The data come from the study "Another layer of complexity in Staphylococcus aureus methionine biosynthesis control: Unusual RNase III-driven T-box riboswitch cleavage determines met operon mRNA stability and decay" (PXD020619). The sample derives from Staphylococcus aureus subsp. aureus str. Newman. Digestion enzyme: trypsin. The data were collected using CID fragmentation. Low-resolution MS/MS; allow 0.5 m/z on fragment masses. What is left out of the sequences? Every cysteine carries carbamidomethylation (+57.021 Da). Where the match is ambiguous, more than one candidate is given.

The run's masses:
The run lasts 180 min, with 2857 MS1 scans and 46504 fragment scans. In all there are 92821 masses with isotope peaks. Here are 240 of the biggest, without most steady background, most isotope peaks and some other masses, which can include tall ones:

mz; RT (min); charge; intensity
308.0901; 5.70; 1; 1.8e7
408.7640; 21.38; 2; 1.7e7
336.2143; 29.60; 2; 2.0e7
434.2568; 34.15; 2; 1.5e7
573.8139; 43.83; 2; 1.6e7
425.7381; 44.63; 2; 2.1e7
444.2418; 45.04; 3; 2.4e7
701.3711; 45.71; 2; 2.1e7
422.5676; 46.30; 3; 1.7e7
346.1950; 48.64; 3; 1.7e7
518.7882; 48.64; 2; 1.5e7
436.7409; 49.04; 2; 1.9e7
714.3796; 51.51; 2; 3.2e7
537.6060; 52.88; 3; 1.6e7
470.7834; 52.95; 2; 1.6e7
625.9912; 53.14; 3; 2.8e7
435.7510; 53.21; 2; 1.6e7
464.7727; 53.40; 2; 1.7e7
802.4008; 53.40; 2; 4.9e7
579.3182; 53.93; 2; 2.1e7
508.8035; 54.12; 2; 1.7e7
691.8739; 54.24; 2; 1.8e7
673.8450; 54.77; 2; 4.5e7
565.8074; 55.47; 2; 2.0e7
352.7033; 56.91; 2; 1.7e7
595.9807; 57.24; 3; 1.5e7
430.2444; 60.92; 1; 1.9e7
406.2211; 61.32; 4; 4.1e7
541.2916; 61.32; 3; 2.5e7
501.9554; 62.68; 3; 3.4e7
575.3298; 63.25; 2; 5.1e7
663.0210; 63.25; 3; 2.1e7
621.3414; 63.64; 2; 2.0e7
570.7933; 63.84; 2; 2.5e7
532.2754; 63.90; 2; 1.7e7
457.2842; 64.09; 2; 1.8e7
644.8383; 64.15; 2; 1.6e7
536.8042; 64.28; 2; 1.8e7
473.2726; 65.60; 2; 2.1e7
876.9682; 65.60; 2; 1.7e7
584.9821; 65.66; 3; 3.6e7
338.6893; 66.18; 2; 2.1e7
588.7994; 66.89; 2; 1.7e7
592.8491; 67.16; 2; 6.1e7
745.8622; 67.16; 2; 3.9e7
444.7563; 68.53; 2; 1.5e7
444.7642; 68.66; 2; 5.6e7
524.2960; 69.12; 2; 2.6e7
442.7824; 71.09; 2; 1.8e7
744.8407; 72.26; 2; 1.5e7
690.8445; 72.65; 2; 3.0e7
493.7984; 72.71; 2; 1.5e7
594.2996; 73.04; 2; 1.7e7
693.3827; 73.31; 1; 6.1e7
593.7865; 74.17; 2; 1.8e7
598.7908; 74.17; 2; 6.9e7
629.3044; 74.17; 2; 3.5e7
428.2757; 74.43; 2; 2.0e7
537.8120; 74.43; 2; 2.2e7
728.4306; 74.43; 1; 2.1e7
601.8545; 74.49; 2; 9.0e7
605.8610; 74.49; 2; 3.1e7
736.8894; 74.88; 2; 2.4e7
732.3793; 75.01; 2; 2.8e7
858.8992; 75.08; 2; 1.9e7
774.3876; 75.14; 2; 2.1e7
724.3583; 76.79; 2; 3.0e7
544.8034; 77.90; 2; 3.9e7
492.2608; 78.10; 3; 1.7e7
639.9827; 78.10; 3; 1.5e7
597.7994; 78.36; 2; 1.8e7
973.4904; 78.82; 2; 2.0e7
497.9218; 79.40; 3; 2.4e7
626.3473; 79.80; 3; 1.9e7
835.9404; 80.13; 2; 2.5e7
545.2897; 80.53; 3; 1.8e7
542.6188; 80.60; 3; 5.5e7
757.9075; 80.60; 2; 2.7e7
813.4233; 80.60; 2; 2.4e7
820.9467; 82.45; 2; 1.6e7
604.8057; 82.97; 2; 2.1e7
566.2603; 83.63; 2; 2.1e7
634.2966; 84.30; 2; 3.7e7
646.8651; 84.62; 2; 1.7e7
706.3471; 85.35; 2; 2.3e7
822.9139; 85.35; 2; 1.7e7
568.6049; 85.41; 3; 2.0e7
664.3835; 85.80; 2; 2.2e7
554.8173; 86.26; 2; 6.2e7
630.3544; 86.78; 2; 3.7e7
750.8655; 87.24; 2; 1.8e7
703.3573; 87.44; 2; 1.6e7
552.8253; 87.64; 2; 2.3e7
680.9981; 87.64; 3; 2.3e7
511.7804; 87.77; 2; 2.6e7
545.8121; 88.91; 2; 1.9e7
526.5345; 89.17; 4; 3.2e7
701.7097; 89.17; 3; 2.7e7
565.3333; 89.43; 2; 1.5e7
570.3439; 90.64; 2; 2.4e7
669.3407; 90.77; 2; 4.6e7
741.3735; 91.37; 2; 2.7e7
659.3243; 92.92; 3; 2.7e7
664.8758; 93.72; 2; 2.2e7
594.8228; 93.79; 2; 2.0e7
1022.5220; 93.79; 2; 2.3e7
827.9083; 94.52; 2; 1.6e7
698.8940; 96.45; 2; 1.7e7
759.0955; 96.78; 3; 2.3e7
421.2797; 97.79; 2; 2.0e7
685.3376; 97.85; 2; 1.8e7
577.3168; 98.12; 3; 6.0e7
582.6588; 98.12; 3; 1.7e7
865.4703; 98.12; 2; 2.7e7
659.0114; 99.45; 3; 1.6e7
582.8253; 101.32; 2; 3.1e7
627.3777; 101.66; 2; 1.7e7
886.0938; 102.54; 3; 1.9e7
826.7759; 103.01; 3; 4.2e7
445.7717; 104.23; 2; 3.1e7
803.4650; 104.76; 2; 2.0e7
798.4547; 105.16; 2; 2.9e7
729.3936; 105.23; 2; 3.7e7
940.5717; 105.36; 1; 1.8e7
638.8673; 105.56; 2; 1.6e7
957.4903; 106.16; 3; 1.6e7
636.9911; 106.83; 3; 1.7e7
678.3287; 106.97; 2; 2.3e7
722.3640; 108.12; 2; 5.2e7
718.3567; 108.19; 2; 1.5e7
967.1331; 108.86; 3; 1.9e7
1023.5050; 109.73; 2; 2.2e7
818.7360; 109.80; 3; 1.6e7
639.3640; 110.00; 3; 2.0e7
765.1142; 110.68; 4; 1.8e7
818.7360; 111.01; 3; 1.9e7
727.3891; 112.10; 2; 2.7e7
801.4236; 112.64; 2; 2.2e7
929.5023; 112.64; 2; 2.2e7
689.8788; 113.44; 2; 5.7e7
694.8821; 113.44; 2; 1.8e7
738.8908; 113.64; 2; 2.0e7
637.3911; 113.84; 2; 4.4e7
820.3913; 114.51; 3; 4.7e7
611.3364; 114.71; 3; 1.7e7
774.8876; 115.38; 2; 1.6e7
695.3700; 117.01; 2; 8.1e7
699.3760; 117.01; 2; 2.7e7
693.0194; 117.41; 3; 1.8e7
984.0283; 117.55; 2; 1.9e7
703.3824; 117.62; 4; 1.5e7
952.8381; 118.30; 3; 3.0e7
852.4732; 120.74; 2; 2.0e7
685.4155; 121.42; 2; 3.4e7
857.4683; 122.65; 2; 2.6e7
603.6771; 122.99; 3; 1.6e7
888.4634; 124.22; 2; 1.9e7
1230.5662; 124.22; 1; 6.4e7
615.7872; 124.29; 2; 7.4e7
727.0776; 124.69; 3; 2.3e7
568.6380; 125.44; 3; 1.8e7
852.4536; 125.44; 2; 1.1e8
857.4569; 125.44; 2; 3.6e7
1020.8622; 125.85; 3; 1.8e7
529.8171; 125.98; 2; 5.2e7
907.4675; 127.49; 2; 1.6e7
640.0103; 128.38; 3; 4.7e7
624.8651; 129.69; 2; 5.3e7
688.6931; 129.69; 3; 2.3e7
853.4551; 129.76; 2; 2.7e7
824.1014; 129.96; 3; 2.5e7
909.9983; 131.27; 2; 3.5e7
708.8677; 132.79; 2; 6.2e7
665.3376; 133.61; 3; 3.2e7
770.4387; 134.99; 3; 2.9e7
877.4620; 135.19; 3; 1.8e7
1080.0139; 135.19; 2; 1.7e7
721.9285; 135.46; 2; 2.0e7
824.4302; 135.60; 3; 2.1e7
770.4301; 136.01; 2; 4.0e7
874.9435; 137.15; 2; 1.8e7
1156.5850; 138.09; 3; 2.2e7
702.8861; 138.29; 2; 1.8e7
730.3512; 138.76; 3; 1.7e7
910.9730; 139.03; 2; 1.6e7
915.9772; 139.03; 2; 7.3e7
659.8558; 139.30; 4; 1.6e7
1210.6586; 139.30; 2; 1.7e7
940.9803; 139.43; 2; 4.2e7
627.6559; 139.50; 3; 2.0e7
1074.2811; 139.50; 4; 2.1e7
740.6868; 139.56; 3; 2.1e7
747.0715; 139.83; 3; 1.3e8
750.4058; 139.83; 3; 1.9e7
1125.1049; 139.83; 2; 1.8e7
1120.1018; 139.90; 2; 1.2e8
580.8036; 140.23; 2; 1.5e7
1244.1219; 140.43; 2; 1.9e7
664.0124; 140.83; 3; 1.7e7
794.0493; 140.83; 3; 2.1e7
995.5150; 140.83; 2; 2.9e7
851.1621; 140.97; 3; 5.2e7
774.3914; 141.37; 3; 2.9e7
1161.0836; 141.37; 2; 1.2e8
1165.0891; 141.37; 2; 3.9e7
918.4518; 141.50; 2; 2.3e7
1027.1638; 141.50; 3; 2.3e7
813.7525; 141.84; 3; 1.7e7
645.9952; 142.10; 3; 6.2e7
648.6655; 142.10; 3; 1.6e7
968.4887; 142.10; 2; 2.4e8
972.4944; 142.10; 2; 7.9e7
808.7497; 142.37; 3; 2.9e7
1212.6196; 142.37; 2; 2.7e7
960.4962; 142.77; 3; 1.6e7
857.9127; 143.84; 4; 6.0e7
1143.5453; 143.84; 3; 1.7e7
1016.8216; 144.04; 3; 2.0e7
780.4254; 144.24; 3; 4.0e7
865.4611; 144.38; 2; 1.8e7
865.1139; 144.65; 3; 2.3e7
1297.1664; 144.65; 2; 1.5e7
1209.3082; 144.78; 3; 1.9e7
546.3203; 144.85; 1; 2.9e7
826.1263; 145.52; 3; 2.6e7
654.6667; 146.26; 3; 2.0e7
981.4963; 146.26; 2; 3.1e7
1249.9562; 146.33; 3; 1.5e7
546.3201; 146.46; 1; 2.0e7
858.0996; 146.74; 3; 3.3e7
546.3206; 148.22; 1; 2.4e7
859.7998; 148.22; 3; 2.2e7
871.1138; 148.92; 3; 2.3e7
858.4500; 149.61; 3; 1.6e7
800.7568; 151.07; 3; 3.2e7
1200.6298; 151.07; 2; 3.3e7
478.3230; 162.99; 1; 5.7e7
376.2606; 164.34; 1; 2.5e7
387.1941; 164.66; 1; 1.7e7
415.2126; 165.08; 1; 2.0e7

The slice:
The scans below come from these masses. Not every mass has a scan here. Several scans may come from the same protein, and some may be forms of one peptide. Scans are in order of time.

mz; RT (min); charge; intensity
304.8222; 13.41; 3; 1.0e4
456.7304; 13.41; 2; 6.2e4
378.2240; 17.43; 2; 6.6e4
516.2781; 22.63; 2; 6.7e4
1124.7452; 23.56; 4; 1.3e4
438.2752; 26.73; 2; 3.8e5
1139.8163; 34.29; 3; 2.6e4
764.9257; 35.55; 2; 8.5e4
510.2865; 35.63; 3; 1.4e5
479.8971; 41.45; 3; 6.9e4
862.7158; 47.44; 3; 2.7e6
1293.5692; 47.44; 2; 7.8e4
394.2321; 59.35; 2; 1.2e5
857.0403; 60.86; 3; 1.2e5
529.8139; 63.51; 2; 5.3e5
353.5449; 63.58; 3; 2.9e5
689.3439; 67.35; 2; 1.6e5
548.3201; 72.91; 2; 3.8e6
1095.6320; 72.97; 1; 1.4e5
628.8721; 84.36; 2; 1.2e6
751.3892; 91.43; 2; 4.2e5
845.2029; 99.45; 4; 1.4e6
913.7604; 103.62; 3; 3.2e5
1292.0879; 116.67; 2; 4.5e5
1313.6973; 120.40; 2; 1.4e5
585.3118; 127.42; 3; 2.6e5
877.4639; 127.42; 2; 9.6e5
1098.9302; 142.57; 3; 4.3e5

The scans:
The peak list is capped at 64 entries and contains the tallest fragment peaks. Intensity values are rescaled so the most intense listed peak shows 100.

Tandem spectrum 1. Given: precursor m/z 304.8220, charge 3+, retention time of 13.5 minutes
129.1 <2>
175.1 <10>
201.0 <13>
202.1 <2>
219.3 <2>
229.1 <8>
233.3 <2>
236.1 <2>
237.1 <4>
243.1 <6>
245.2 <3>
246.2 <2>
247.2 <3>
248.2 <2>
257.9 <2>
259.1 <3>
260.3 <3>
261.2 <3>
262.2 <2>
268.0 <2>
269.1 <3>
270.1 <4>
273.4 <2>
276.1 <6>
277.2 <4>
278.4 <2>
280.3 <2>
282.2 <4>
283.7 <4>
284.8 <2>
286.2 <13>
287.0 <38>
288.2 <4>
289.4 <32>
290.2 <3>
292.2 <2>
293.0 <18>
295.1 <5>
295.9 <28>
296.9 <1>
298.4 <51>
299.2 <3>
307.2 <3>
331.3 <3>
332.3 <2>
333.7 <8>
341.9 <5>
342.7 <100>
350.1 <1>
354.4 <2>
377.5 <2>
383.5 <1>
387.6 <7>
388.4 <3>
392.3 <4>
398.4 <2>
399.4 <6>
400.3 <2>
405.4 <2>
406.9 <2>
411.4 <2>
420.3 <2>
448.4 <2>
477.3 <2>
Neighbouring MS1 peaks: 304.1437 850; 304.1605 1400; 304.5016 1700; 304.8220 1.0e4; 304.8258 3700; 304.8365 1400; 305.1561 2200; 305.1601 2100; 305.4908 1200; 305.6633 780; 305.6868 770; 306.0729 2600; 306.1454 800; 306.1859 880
Call: DLATNHNK - 95%
Peak assignments:
342.7 y6^2
201.0 b4^2 or a2
229.1 b2
333.7 y6-H2O^2

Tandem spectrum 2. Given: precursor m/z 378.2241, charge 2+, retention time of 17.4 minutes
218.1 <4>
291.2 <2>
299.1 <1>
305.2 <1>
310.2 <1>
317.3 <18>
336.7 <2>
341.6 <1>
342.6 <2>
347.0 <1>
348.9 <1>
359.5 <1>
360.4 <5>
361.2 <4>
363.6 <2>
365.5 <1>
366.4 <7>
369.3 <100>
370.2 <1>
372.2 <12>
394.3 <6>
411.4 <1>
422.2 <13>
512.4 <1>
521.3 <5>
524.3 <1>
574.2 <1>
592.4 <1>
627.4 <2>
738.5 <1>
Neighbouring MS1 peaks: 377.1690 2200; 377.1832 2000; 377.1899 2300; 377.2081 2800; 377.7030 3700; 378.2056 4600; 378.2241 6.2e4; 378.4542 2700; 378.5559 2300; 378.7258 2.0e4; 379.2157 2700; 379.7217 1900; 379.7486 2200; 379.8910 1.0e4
Call: QPNVVAK - 95%
Peak assignments:
369.3 p-H2O^2
317.3 y3
422.2 b4-NH3
521.3 b5-NH3
218.1 y2

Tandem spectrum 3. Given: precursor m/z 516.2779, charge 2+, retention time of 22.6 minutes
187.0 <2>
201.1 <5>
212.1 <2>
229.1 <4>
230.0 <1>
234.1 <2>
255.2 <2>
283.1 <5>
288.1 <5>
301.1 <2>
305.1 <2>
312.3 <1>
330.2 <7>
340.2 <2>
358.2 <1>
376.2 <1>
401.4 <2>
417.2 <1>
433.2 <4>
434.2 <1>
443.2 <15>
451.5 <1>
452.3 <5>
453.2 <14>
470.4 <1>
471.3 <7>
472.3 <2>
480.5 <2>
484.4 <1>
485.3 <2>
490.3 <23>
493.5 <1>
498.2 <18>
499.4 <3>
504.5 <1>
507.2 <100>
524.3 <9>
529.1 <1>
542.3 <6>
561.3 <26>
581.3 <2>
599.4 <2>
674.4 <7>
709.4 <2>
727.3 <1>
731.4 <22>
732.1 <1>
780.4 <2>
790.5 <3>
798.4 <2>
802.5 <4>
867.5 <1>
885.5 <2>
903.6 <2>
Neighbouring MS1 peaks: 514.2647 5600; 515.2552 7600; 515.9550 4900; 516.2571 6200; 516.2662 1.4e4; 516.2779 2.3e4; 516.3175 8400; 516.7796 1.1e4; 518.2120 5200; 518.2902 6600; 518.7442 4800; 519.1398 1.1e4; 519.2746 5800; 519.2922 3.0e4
Call: AGTAGLAGGAASK - 99%
Peak assignments:
507.2 p-H2O^2
561.3 y7
490.3 y6
731.4 y9
443.2 a6 or y11-H2O^2
453.2 b6-H2O
524.3 b7-H2O
674.4 y8
471.3 b6
330.2 a5
542.3 b7
452.3 y11^2
288.1 y3-NH3
283.1 b4-H2O
802.5 y10
433.2 y5
581.3 b8-H2O
903.6 y11
340.2 b5-H2O
434.2 y5 M+1

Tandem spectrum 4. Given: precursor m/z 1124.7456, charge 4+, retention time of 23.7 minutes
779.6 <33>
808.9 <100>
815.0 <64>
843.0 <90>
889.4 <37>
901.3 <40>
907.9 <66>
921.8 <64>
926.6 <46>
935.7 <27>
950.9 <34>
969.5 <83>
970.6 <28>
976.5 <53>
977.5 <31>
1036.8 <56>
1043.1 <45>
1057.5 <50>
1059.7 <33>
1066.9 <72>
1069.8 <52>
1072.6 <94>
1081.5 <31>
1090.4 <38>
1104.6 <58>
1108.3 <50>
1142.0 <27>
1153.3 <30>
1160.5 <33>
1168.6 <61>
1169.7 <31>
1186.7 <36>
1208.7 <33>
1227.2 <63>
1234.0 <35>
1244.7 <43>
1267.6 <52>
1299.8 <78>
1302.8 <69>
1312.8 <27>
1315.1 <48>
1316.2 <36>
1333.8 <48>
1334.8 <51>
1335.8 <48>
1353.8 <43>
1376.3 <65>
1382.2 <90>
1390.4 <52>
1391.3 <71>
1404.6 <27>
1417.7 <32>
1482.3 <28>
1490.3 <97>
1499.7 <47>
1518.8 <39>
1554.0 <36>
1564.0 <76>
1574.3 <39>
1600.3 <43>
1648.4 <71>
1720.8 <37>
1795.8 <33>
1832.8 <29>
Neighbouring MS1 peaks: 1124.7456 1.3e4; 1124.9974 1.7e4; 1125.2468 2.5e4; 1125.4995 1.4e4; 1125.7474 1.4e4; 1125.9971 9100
Call: ATKDESDNDQNNANQANNQAQNNQNQQQANQNQQQQQQR - 90%
Peak assignments:
1490.3 y25^2
1072.6 b20^2
1299.8 y10
1564.0 b28^2
1104.6 b10
976.5 b9
1057.5 y8
1333.8 y22^2
1499.7 b27^2 or b14-H2O
977.5 b9 M+1

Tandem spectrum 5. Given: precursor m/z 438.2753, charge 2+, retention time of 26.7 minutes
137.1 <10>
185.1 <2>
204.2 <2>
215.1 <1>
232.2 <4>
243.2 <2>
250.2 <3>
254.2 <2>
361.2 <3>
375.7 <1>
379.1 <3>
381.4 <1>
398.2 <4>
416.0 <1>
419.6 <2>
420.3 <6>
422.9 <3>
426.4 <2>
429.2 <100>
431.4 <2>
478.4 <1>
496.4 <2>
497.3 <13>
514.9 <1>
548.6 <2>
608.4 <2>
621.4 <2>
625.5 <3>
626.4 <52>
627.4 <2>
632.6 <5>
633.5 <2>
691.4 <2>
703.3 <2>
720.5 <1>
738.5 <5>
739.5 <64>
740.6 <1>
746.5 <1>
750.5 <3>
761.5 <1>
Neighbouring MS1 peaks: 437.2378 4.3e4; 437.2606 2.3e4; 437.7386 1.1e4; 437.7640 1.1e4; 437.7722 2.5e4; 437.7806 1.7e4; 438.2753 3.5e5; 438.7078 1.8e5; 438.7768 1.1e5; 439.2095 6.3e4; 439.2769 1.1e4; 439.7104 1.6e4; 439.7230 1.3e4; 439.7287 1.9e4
Call: K(+8.01)LEVNVR(+10.01) - 99%
Peak assignments:
429.2 p-H2O^2
739.5 y6
626.4 y5
497.3 y4
232.2 b2-H2O
398.2 y3
379.1 b3
361.2 b3-H2O
250.2 b2
627.4 y5 M+1
740.6 y6 M+1

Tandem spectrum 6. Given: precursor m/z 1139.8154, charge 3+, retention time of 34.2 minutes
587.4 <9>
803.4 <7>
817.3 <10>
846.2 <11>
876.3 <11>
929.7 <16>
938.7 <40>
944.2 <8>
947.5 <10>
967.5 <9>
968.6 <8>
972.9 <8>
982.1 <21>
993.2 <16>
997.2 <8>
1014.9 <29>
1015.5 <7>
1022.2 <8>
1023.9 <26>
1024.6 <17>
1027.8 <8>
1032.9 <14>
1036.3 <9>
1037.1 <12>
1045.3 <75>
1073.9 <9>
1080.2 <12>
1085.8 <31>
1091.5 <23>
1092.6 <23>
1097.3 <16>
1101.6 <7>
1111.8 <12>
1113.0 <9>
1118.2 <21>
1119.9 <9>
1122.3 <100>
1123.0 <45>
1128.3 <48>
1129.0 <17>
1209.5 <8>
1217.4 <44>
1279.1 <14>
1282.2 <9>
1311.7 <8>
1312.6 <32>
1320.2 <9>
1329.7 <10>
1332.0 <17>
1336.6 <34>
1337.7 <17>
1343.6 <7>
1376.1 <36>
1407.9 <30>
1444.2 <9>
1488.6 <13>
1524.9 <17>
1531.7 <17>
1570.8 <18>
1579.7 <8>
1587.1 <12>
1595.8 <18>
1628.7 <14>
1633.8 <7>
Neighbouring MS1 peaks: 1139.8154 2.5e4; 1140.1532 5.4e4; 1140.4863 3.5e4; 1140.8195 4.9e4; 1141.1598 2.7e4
Call: QVESSHSTESQEPSHQDSTPQHEEEYYNK - 90%
Peak assignments:
1045.3 y17^2
1217.4 y20^2
1376.1 y23^2
1336.6 y10
1312.6 b12-NH3
982.1 b18-H2O^2
1595.8 y27^2
1524.9 y12
1332.0 y22^2
1337.7 y10 M+1
1097.3 y28^3
1488.6 b26-H2O^2
947.5 b17^2
1329.7 b12
587.4 y4
1444.2 y24^2
1633.8 b15-NH3

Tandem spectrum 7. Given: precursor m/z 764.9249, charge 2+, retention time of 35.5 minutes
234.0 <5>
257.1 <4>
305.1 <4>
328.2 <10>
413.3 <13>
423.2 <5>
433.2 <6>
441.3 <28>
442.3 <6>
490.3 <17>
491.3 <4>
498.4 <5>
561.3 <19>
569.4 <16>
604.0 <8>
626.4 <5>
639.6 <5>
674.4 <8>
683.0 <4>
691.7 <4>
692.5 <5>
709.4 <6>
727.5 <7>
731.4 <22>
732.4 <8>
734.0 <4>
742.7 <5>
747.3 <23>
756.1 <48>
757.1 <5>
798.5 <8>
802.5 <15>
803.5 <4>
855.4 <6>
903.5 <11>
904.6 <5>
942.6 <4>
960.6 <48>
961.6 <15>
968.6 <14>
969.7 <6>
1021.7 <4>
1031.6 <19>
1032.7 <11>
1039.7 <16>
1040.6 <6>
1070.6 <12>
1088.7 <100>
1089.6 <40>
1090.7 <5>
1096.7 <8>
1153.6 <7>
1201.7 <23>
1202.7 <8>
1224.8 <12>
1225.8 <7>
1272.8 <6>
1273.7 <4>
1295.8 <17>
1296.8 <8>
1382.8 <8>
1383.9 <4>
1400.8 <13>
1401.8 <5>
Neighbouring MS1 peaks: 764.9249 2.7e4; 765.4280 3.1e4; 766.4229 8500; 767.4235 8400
Relative to scan 3, the neutral mass is about 497.29 Da heavier. Recurring here: that scan's y5, y6, y7, y8, y9, y10 and y11. Moved by the same mass: that scan's b6 to 968.6 (b12 here), b7 to 1039.7 (b13 here).
Call: KGAAIGAGTAGLAGGAASK - 99%
Peak assignments:
1088.7 y14
756.1 p-H2O^2
960.6 y12
1089.6 y14 M+1
441.3 b5
1201.7 y15
731.4 y9
561.3 y7
1031.6 y13
490.3 y6
1295.8 b17
569.4 b7
1039.7 b13
802.5 y10
961.6 y12 M+1
968.6 b12
1400.8 y18
413.3 a5
1070.6 y14-H2O
1224.8 b16
903.5 y11
1032.7 y13 M+1
328.2 b4
1202.7 y15 M+1
1382.8 b18
798.5 b10
732.4 y9 M+1
1096.7 b14
674.4 y8
1296.8 b17 M+1
727.5 b9
1153.6 b15
1225.8 b16 M+1
1040.6 b13 M+1
709.4 b9-H2O
1272.8 y16
442.3 b5 M+1
855.4 b11
969.7 b12 M+1
433.2 y5
904.6 y11 M+1
626.4 b8
498.4 b6
1401.8 y18 M+1
423.2 b5-H2O
305.1 y3
803.5 y10 M+1
257.1 b3
491.3 y6 M+1
942.6 y12-H2O
1273.7 y16 M+1
1021.7 b13-H2O

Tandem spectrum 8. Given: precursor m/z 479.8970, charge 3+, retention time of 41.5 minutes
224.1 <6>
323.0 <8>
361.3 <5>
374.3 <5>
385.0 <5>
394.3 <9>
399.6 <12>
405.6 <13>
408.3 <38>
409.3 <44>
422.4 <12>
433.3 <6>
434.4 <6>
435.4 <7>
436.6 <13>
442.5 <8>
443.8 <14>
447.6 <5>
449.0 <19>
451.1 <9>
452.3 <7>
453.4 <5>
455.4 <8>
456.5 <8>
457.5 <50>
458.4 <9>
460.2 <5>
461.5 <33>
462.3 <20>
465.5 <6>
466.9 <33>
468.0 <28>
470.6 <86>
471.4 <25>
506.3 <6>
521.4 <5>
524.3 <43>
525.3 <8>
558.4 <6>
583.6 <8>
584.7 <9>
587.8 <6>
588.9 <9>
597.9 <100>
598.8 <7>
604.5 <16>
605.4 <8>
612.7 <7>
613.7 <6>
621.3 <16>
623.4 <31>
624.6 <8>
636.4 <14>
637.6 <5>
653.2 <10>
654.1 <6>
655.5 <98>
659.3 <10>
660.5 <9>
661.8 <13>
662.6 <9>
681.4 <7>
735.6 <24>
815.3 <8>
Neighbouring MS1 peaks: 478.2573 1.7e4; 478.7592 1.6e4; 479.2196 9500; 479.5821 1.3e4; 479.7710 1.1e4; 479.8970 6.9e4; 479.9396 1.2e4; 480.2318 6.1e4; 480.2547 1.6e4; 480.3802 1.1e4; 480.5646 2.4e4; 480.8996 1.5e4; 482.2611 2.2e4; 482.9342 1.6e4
Call: KDFDDGHVYVSR - 99%
Peak assignments:
597.9 y10^2
655.5 y11^2
409.3 y7^2
524.3 y4
408.3 b7^2
466.9 y8^2
623.4 y5
449.0 b8-H2O^2
621.3 b5
588.9 b10^2 or y10-H2O^2
815.3 b7
525.3 y4 M+1
624.6 y5 M+1
374.3 b3-NH3
361.3 y3

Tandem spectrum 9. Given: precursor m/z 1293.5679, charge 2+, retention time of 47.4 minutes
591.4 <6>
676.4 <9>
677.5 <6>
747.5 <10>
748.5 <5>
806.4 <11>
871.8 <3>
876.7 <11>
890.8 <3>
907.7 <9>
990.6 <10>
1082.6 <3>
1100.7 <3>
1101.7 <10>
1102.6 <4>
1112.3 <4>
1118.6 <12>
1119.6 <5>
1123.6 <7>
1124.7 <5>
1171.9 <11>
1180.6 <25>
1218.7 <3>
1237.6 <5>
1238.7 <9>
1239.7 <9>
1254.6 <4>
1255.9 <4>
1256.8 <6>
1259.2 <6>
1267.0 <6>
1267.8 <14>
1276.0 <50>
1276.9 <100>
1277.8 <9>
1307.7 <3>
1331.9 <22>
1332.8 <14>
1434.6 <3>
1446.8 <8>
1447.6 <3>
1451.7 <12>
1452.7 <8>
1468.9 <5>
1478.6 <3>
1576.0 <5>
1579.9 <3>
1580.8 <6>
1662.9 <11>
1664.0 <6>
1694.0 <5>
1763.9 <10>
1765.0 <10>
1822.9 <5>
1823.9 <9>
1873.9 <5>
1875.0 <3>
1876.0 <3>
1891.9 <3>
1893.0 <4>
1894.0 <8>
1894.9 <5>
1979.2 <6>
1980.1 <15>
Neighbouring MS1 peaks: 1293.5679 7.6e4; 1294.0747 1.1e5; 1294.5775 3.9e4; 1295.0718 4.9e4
Call: QVHNESQTSEDNVQNEAGTIDDR - 99%
Peak assignments:
1331.9 y12
1332.8 y12 M+1
1118.6 y10
1451.7 b13-NH3
876.7 y8
1662.9 y15
806.4 b7-NH3
990.6 y9
1101.7 y10-NH3
747.5 y7
1765.0 y16 M+1
1763.9 y16
676.4 y6
907.7 b8-NH3
1238.7 b11-NH3
1446.8 y13
1894.0 b17-NH3
1452.7 b13-NH3 M+1
1123.6 b10-NH3
1979.2 y18
591.4 b5-NH3
1664.0 y15 M+1
1468.9 b13
1894.9 b17-NH3 M+1
1694.0 b15-NH3
1873.9 y17-H2O
1822.9 b16-NH3
1576.0 y14
1119.6 y10 M+1
748.5 y7 M+1
1124.7 b10-NH3 M+1
1237.6 b11-H2O
1255.9 b11
1893.0 b17-H2O
1102.6 y10-NH3 M+1
1579.9 b14-NH3
1100.7 y10-H2O
1891.9 y17
1447.6 y13 M+1

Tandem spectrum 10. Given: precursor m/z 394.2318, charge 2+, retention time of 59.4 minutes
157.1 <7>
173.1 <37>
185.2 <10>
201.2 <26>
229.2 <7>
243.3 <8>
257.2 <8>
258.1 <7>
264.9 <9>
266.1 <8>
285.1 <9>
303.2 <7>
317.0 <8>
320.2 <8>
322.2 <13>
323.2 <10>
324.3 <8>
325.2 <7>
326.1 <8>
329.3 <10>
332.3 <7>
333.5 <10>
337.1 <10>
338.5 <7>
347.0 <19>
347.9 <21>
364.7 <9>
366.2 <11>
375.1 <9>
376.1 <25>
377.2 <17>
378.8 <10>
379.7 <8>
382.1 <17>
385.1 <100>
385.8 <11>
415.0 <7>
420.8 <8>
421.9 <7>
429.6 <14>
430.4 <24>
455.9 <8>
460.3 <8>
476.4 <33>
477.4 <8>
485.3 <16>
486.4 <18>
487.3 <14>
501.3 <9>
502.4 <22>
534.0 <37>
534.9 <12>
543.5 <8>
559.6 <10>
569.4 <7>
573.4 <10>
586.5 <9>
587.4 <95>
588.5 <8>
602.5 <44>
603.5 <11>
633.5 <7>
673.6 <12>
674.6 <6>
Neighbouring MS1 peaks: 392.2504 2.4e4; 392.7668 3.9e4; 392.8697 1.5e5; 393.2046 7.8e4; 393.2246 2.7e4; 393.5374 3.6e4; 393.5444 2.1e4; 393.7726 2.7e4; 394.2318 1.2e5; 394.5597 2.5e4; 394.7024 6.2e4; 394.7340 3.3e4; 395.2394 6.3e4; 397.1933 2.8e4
Call: ISTTSIR(+10.01) - 98%
Peak assignments:
385.1 p-H2O^2
587.4 y5
173.1 a2
201.2 b2
486.4 y4
185.2 y1
588.5 y5 M+1
569.4 y5-H2O

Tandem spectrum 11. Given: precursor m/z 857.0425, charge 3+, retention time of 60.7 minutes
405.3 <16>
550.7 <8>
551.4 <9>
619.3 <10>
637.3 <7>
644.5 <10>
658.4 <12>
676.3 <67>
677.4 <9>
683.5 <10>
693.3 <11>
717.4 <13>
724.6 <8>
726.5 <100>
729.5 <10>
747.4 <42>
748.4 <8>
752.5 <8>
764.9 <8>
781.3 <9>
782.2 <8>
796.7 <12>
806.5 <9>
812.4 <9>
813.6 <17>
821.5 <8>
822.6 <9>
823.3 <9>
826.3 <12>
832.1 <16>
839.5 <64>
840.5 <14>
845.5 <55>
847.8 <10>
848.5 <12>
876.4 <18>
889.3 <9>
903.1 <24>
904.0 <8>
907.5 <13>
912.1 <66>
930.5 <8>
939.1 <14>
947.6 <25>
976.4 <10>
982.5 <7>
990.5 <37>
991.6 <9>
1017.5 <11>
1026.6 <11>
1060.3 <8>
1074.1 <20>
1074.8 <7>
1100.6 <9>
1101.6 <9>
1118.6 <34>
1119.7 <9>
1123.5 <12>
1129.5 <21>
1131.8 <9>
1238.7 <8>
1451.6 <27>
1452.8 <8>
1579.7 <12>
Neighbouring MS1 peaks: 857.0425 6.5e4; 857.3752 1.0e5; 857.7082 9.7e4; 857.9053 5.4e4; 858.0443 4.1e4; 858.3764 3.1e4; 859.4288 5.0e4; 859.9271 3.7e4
Compared with scan 9, the neutral mass is about 17.02 Da lighter. Shared peaks include that scan's y6, y7, y8, y9 and y10. Shifted by that mass: that scan's b13 to 1451.6.
Call: (-17.03)-QVHNESQTSEDNVQNEAGTIDDR - 99%
Peak assignments:
726.5 b13^2
676.3 y6
912.1 b16^2
747.4 y7
990.5 y9
1118.6 y10
1451.6 b13
947.6 b17^2
903.1 b16-H2O^2
1074.1 b20-H2O^2
876.4 y8
405.3 y3
832.1 y15^2
717.4 b13-H2O^2
907.5 b8
1579.7 b14
1123.5 b10
1017.5 b19-H2O^2
1026.6 b19^2
729.5 y7-H2O
619.3 y5
847.8 b15^2
1101.6 y10-NH3
677.4 y6 M+1
1119.7 y10 M+1
991.6 y9 M+1
806.5 b7
1100.6 y10-H2O
1452.8 b13 M+1
748.4 y7 M+1

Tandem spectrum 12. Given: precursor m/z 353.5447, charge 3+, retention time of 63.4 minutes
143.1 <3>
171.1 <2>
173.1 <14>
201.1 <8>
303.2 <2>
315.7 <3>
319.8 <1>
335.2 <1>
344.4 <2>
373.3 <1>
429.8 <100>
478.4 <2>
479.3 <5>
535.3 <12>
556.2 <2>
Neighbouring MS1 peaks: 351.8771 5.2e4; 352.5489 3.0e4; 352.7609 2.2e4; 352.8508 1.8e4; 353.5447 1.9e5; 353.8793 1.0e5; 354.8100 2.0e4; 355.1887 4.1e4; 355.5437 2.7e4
Call: TVIDLVDKR - 99%
Peak assignments:
429.8 y7^2
173.1 a2
201.1 b2
479.3 y8^2
315.7 y5^2

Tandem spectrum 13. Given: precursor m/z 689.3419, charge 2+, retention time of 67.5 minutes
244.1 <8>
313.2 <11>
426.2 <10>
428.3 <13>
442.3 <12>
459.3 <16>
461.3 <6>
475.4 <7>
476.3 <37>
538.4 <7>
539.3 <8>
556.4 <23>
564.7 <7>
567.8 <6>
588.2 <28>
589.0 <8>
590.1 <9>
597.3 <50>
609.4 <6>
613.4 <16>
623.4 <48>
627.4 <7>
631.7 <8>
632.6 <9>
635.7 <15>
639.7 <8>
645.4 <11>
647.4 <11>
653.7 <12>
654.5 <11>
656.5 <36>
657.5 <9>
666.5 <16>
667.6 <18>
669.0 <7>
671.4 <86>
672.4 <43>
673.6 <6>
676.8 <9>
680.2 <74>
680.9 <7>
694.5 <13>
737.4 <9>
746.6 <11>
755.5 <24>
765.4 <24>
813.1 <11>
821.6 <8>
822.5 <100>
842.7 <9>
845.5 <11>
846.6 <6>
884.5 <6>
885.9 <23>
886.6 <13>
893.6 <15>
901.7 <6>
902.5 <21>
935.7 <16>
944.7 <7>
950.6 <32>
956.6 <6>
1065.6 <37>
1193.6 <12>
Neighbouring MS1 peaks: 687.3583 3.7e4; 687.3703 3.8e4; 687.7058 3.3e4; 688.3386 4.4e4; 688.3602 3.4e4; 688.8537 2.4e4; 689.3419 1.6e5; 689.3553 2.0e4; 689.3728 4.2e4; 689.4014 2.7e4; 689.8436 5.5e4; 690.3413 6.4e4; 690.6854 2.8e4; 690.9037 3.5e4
Call: ALQDGAGAAFYQR(+10.01) - 99%
Peak assignments:
822.5 y7
680.2 p-H2O^2
597.3 y11^2
623.4 y4
1065.6 y10
476.3 y3
950.6 y9
765.4 y6
755.5 b9
556.4 b6
902.5 b10
459.3 y3-NH3
666.5 b8-H2O
613.4 b7
893.6 y8
694.5 y5
428.3 b4
1193.6 y11 or b12
313.2 y2 or b3
737.4 b9-H2O
539.3 b6-NH3
538.4 b6-H2O
884.5 b10-H2O

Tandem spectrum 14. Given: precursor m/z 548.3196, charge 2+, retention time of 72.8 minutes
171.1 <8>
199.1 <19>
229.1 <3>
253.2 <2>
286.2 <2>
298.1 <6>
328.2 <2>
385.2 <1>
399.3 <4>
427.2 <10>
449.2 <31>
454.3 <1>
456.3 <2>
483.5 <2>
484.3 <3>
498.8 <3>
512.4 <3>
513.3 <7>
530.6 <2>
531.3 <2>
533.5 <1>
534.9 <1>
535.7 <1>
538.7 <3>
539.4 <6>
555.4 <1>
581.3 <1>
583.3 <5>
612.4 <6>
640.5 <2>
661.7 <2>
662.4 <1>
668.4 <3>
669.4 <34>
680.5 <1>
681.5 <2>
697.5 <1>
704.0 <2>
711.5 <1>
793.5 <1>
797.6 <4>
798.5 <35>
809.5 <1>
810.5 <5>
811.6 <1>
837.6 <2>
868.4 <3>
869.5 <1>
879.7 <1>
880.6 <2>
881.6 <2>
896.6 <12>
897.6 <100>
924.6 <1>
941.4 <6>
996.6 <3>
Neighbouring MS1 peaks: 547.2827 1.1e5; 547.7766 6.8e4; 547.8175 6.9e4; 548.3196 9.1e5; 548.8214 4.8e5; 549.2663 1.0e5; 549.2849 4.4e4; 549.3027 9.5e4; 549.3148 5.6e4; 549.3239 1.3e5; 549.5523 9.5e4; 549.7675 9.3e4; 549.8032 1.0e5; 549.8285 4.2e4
Call: VVVEGVNIMK(+8.01) - 99%
Peak assignments:
897.6 y8
798.5 y7
669.4 y6
449.2 y8^2
199.1 b2
427.2 b4
171.1 a2
513.3 y4
612.4 y5
539.4 p-H2O^2
941.4 b9
810.5 b8
583.3 b6
996.6 y9
484.3 b5
498.8 y9^2
286.2 y2
456.3 a5
811.6 b8 M+1

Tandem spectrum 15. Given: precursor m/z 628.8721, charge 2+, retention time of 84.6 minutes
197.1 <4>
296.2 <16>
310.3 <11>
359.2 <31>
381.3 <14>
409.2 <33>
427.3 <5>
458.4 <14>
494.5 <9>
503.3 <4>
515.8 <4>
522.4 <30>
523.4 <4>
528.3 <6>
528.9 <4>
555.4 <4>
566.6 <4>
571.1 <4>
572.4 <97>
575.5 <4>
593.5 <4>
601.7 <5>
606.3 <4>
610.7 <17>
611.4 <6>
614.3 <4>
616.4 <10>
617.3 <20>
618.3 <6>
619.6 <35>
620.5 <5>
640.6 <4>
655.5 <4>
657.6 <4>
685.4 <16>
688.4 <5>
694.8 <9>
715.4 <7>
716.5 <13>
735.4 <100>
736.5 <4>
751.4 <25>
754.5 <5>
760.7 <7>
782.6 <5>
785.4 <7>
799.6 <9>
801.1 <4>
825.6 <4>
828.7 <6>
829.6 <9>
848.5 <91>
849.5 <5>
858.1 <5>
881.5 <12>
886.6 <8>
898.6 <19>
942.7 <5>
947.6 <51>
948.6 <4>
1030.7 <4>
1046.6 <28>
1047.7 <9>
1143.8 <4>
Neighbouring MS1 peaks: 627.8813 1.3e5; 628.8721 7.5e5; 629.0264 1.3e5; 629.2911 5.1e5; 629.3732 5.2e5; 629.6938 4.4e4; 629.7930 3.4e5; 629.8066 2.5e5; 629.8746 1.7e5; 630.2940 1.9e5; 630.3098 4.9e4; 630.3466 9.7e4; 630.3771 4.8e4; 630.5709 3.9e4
Call: LPVVLYNVPSR - 99%
Peak assignments:
735.4 y6
572.4 y5
848.5 y7
947.6 y8
619.6 p-H2O^2
409.2 b4
359.2 y3
522.4 b5
1046.6 y9
898.6 b8
685.4 b6
381.3 a4
458.4 y4
881.5 b8-NH3
310.3 b3
1047.7 y9 M+1
799.6 b7
782.6 b7-NH3
849.5 y7 M+1
948.6 y8 M+1
1143.8 y10
736.5 y6 M+1
555.4 y5-NH3
523.4 b5 M+1
657.6 a6

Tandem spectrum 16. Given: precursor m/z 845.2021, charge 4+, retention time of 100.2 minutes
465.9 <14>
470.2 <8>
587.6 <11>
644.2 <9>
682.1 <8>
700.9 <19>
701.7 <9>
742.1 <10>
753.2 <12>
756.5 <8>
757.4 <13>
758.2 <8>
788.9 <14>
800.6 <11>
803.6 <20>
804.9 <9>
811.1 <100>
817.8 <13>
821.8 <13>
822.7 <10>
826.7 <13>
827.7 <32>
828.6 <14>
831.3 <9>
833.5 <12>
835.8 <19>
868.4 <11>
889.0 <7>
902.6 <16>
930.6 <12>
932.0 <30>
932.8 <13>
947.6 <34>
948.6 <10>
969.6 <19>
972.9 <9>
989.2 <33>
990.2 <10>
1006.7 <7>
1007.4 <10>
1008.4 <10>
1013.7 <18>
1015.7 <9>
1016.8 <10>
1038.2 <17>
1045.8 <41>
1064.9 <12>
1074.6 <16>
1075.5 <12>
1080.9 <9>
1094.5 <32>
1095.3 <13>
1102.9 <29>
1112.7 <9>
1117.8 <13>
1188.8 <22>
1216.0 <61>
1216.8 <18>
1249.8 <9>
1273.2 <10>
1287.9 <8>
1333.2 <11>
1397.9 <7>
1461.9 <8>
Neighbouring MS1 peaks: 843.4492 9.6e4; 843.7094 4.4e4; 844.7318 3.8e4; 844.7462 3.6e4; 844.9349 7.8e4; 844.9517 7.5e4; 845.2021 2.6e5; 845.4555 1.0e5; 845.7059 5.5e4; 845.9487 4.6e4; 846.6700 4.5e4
Call: HQKPTQLNPEGGILETEAAIHVSNVQLLDPK picked at isotope +1 - 35% or something unlisted - 65%
Peak assignments:
811.1 y23^3
1216.0 y23^2
1045.8 y19^2
947.6 b8
989.2 y18^2
1102.9 y21^2
700.9 b13^2
1013.7 y9
1038.2 y29^3
788.9 b22^3
821.8 b15^2
757.4 b14^2
817.8 y15^2 or b23^3
753.2 y14^2
833.5 b7
930.6 b8-NH3
1064.9 b20^2
868.4 y16^2
587.6 b10^2
1273.2 y24^2
1008.4 b19^2
948.6 b8 M+1
1249.8 y11
1080.9 y30^3
1112.7 y10
972.9 b18^2
1287.9 b12
682.1 y12^2
889.0 b25^3

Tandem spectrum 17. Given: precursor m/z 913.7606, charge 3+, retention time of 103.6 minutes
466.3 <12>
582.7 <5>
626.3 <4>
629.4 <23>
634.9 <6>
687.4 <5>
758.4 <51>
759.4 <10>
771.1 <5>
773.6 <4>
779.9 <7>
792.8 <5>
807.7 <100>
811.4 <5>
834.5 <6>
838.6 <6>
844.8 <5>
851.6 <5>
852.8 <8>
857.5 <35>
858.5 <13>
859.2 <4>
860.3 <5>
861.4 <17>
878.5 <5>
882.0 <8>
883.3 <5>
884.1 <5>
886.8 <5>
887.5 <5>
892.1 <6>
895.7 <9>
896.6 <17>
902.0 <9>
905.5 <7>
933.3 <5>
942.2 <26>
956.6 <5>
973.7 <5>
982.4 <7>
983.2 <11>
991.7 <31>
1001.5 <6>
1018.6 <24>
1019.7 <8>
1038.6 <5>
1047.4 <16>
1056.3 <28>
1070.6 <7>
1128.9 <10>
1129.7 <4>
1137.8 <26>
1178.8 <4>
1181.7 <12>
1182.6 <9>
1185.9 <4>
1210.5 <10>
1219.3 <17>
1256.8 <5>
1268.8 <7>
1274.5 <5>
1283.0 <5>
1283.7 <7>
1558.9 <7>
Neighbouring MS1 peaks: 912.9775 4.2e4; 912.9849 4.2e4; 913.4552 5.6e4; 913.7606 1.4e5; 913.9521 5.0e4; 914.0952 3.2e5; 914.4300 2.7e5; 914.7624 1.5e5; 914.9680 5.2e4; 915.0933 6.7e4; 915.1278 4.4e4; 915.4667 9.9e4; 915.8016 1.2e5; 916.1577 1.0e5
Call: RIDTNSFALYSGNDDNVVEYYQR - 99%
Peak assignments:
758.4 y5
857.5 y6
991.7 b18^2
1056.3 b19^2
1137.8 b20^2
942.2 b17^2
1018.6 b9
629.4 y4
1219.3 b21^2
861.4 y14^2
1047.4 b19-H2O^2 or b19-NH3^2
858.5 y6 M+1
466.3 y3
1181.7 b10
1210.5 b21-H2O^2 or b21-NH3^2
1128.9 b20-H2O^2
759.4 y5 M+1
1182.6 b10 M+1
1019.7 b9 M+1
905.5 b8
1268.8 b11
779.9 y13^2
1558.9 y13
634.9 b11^2
834.5 b7
687.4 b6
956.6 y7
887.5 b8-H2O

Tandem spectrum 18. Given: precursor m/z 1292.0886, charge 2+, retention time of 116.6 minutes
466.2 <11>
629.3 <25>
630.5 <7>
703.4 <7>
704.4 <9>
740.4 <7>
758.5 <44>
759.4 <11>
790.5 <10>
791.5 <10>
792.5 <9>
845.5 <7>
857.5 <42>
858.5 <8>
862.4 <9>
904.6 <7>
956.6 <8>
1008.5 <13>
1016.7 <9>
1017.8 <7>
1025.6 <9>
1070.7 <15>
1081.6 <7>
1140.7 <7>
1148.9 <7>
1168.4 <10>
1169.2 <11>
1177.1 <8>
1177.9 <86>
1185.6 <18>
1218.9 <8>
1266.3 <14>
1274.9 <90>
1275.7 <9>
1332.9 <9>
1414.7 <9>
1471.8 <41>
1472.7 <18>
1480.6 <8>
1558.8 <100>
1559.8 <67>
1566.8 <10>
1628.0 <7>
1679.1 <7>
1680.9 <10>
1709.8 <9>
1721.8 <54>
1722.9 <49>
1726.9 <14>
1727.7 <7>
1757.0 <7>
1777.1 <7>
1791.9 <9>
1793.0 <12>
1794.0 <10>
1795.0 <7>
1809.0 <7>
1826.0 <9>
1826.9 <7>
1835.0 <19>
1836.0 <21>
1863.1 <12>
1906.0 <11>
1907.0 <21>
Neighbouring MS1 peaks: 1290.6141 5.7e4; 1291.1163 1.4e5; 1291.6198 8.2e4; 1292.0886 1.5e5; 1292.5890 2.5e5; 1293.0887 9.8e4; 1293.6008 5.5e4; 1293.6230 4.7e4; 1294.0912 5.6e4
Relative to scan 17, the neutral mass is about 156.10 Da lighter. Shared peaks include scan 17's y3, y4, y5, y6, y7 and y13. Moved by the same mass: scan 17's b9 to 862.4 (b8 here), b10 to 1025.6 (b9 here).
Call: IDTNSFALYSGNDDNVVEYYQR - 99%
Peak assignments:
1558.8 y13
1177.9 y20^2
1559.8 y13 M+1
1721.8 y14
1722.9 y14 M+1
758.5 y5
857.5 y6
1471.8 y12
629.3 y4
1836.0 y15 M+1
1835.0 y15
1472.7 y12 M+1
1185.6 y9
1070.7 y8 or y18^2
1726.9 b16
1008.5 b9-NH3
759.4 y5 M+1
1906.0 y16
466.2 y3
1169.2 y20-H2O^2
1414.7 y11
1709.8 b16-NH3
862.4 b8
1025.6 b9
1826.0 b17
956.6 y7
858.5 y6 M+1
630.5 y4 M+1
1628.0 b15
1809.0 b17-NH3
1727.7 b16 M+1
740.4 y5-H2O
845.5 b8-NH3
1826.9 b17 M+1

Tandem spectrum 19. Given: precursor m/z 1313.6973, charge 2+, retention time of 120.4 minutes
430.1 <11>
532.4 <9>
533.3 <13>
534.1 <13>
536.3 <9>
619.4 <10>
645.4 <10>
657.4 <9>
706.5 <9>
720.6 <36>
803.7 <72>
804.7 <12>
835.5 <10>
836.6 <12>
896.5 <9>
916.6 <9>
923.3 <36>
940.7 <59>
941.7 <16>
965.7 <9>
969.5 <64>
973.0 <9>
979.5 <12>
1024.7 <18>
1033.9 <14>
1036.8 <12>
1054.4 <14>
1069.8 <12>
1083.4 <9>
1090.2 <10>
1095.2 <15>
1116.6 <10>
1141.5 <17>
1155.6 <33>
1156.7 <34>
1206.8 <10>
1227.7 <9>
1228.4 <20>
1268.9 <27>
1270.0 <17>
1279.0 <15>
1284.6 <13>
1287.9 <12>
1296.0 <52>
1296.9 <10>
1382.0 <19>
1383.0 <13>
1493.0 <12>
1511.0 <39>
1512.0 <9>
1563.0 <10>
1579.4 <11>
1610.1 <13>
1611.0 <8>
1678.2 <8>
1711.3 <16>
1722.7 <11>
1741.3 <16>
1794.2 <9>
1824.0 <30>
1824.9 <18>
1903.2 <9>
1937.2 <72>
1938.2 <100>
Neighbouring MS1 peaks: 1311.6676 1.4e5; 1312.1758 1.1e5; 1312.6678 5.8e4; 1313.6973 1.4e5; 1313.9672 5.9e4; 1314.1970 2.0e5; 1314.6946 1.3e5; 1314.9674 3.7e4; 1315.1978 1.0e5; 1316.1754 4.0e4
Call: TNMTIEPETVEILSQHPYIVALK - 99%
Peak assignments:
1938.2 y17 M+1
803.7 y7
1937.2 y17
969.5 y17^2
940.7 y8
1511.0 y13
1155.6 y10
1824.0 b16
1268.9 y11
1382.0 y12
1824.9 b16 M+1
1270.0 y11 M+1
941.7 y8 M+1
1033.9 y18^2
1383.0 y12 M+1
1610.1 y14
533.3 a5
804.7 y7 M+1
1493.0 y13-H2O
1116.6 b10
1090.2 y19^2 or b19-H2O^2
1512.0 y13 M+1
916.6 b8
1227.7 b11-H2O
706.5 y6
1611.0 y14 M+1

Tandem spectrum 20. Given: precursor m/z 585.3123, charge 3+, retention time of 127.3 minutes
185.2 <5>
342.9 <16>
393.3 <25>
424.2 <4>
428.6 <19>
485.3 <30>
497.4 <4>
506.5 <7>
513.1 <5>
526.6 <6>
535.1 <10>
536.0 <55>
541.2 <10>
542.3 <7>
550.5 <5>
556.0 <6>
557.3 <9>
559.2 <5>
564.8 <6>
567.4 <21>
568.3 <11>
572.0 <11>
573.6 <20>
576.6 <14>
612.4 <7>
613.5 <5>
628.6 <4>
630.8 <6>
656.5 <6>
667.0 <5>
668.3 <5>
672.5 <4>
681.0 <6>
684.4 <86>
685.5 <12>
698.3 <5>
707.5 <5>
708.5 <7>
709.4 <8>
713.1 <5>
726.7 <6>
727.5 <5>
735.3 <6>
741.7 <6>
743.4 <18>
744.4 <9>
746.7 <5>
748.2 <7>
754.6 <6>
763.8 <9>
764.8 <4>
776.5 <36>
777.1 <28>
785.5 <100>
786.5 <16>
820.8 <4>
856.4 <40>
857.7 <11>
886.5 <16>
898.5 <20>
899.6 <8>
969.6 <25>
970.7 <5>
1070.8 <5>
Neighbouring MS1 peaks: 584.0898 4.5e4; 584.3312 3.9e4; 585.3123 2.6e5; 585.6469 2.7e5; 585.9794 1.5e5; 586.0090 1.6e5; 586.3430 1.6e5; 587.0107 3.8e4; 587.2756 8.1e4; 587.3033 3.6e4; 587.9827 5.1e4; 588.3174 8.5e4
Call: ALGADAIMLITPYYNK - 99%
Peak assignments:
785.5 y6
684.4 y5
536.0 b11^2
856.4 b9
776.5 y14-H2O^2
485.3 b10^2
393.3 y6^2
969.6 b10
898.5 y7
743.4 b8
342.9 y5^2
786.5 y6 M+1
685.5 y5 M+1
572.0 y9^2
744.4 b8 M+1
899.6 y7 M+1
612.4 b7
506.5 y8^2
1070.8 b11
970.7 b10 M+1
185.2 b2
424.2 y3
628.6 y10^2

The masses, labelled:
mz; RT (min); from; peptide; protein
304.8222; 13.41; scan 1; DLATNHNK; ebpS
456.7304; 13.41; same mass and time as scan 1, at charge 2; DLATNHNK; ebpS
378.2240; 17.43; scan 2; QPNVVAK; Alkaline shock response membrane anchor protein AmaP (A0A0H3K9V4)
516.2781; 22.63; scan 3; AGTAGLAGGAASK; ebpS
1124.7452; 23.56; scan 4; ATKDESDNDQNNANQANNQAQNNQNQQQANQNQQQQQQR; ebpS
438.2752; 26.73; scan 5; K(+8.01)LEVNVR(+10.01); Alkaline shock response membrane anchor protein AmaP (A0A0H3K9V4)
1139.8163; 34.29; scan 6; QVESSHSTESQEPSHQDSTPQHEEEYYNK; ebpS
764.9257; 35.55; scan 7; KGAAIGAGTAGLAGGAASK; ebpS
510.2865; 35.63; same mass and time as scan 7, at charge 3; KGAAIGAGTAGLAGGAASK; ebpS
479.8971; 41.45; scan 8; KDFDDGHVYVSR; Alkaline shock response membrane anchor protein AmaP (A0A0H3K9V4)
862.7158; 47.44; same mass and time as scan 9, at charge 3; QVHNESQTSEDNVQNEAGTIDDR; ebpS
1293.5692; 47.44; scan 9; QVHNESQTSEDNVQNEAGTIDDR; ebpS
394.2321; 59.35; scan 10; ISTTSIR(+10.01); ribF
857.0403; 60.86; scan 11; (-17.03)-QVHNESQTSEDNVQNEAGTIDDR; ebpS
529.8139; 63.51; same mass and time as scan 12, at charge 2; TVIDLVDKR; dapA
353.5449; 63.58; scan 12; TVIDLVDKR; dapA
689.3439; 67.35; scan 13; ALQDGAGAAFYQR(+10.01); murF
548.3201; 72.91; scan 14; VVVEGVNIMK(+8.01); rplX
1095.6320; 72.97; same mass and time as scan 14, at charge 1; VVVEGVNIMK(+8.01); rplX
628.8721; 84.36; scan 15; LPVVLYNVPSR; dapA
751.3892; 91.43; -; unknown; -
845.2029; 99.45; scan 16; HQKPTQLNPEGGILETEAAIHVSNVQLLDPK picked at isotope +1 (only a guess); rplX, if the peptide is right
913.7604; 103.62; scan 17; RIDTNSFALYSGNDDNVVEYYQR; dapA
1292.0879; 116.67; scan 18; IDTNSFALYSGNDDNVVEYYQR; dapA
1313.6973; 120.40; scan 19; TNMTIEPETVEILSQHPYIVALK; dapA
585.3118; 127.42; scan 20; ALGADAIMLITPYYNK; dapA
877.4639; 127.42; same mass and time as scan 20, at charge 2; ALGADAIMLITPYYNK; dapA
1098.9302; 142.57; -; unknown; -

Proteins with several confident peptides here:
- Scans 1, 3, 4, 6, 7, 9 and 11: 6 peptides of Elastin-binding protein EbpS (ebpS, A6QH29). These scans cover residues 61-120, 264-282 and 394-432 of its 486 residues.
- Scans 2, 5 and 8: 3 peptides of Alkaline shock response membrane anchor protein AmaP (NWMN_2088, A0A0H3K9V4). These scans cover residues 81-92, 111-117 and 166-172 of its 182 residues.
- Scans 12, 15, 17, 18, 19 and 20: 6 peptides of 4-hydroxy-tetrahydrodipicolinate synthase (dapA, A6QGU6). These scans cover residues 64-72, 96-111, 130-163 and 178-200 of its 295 residues.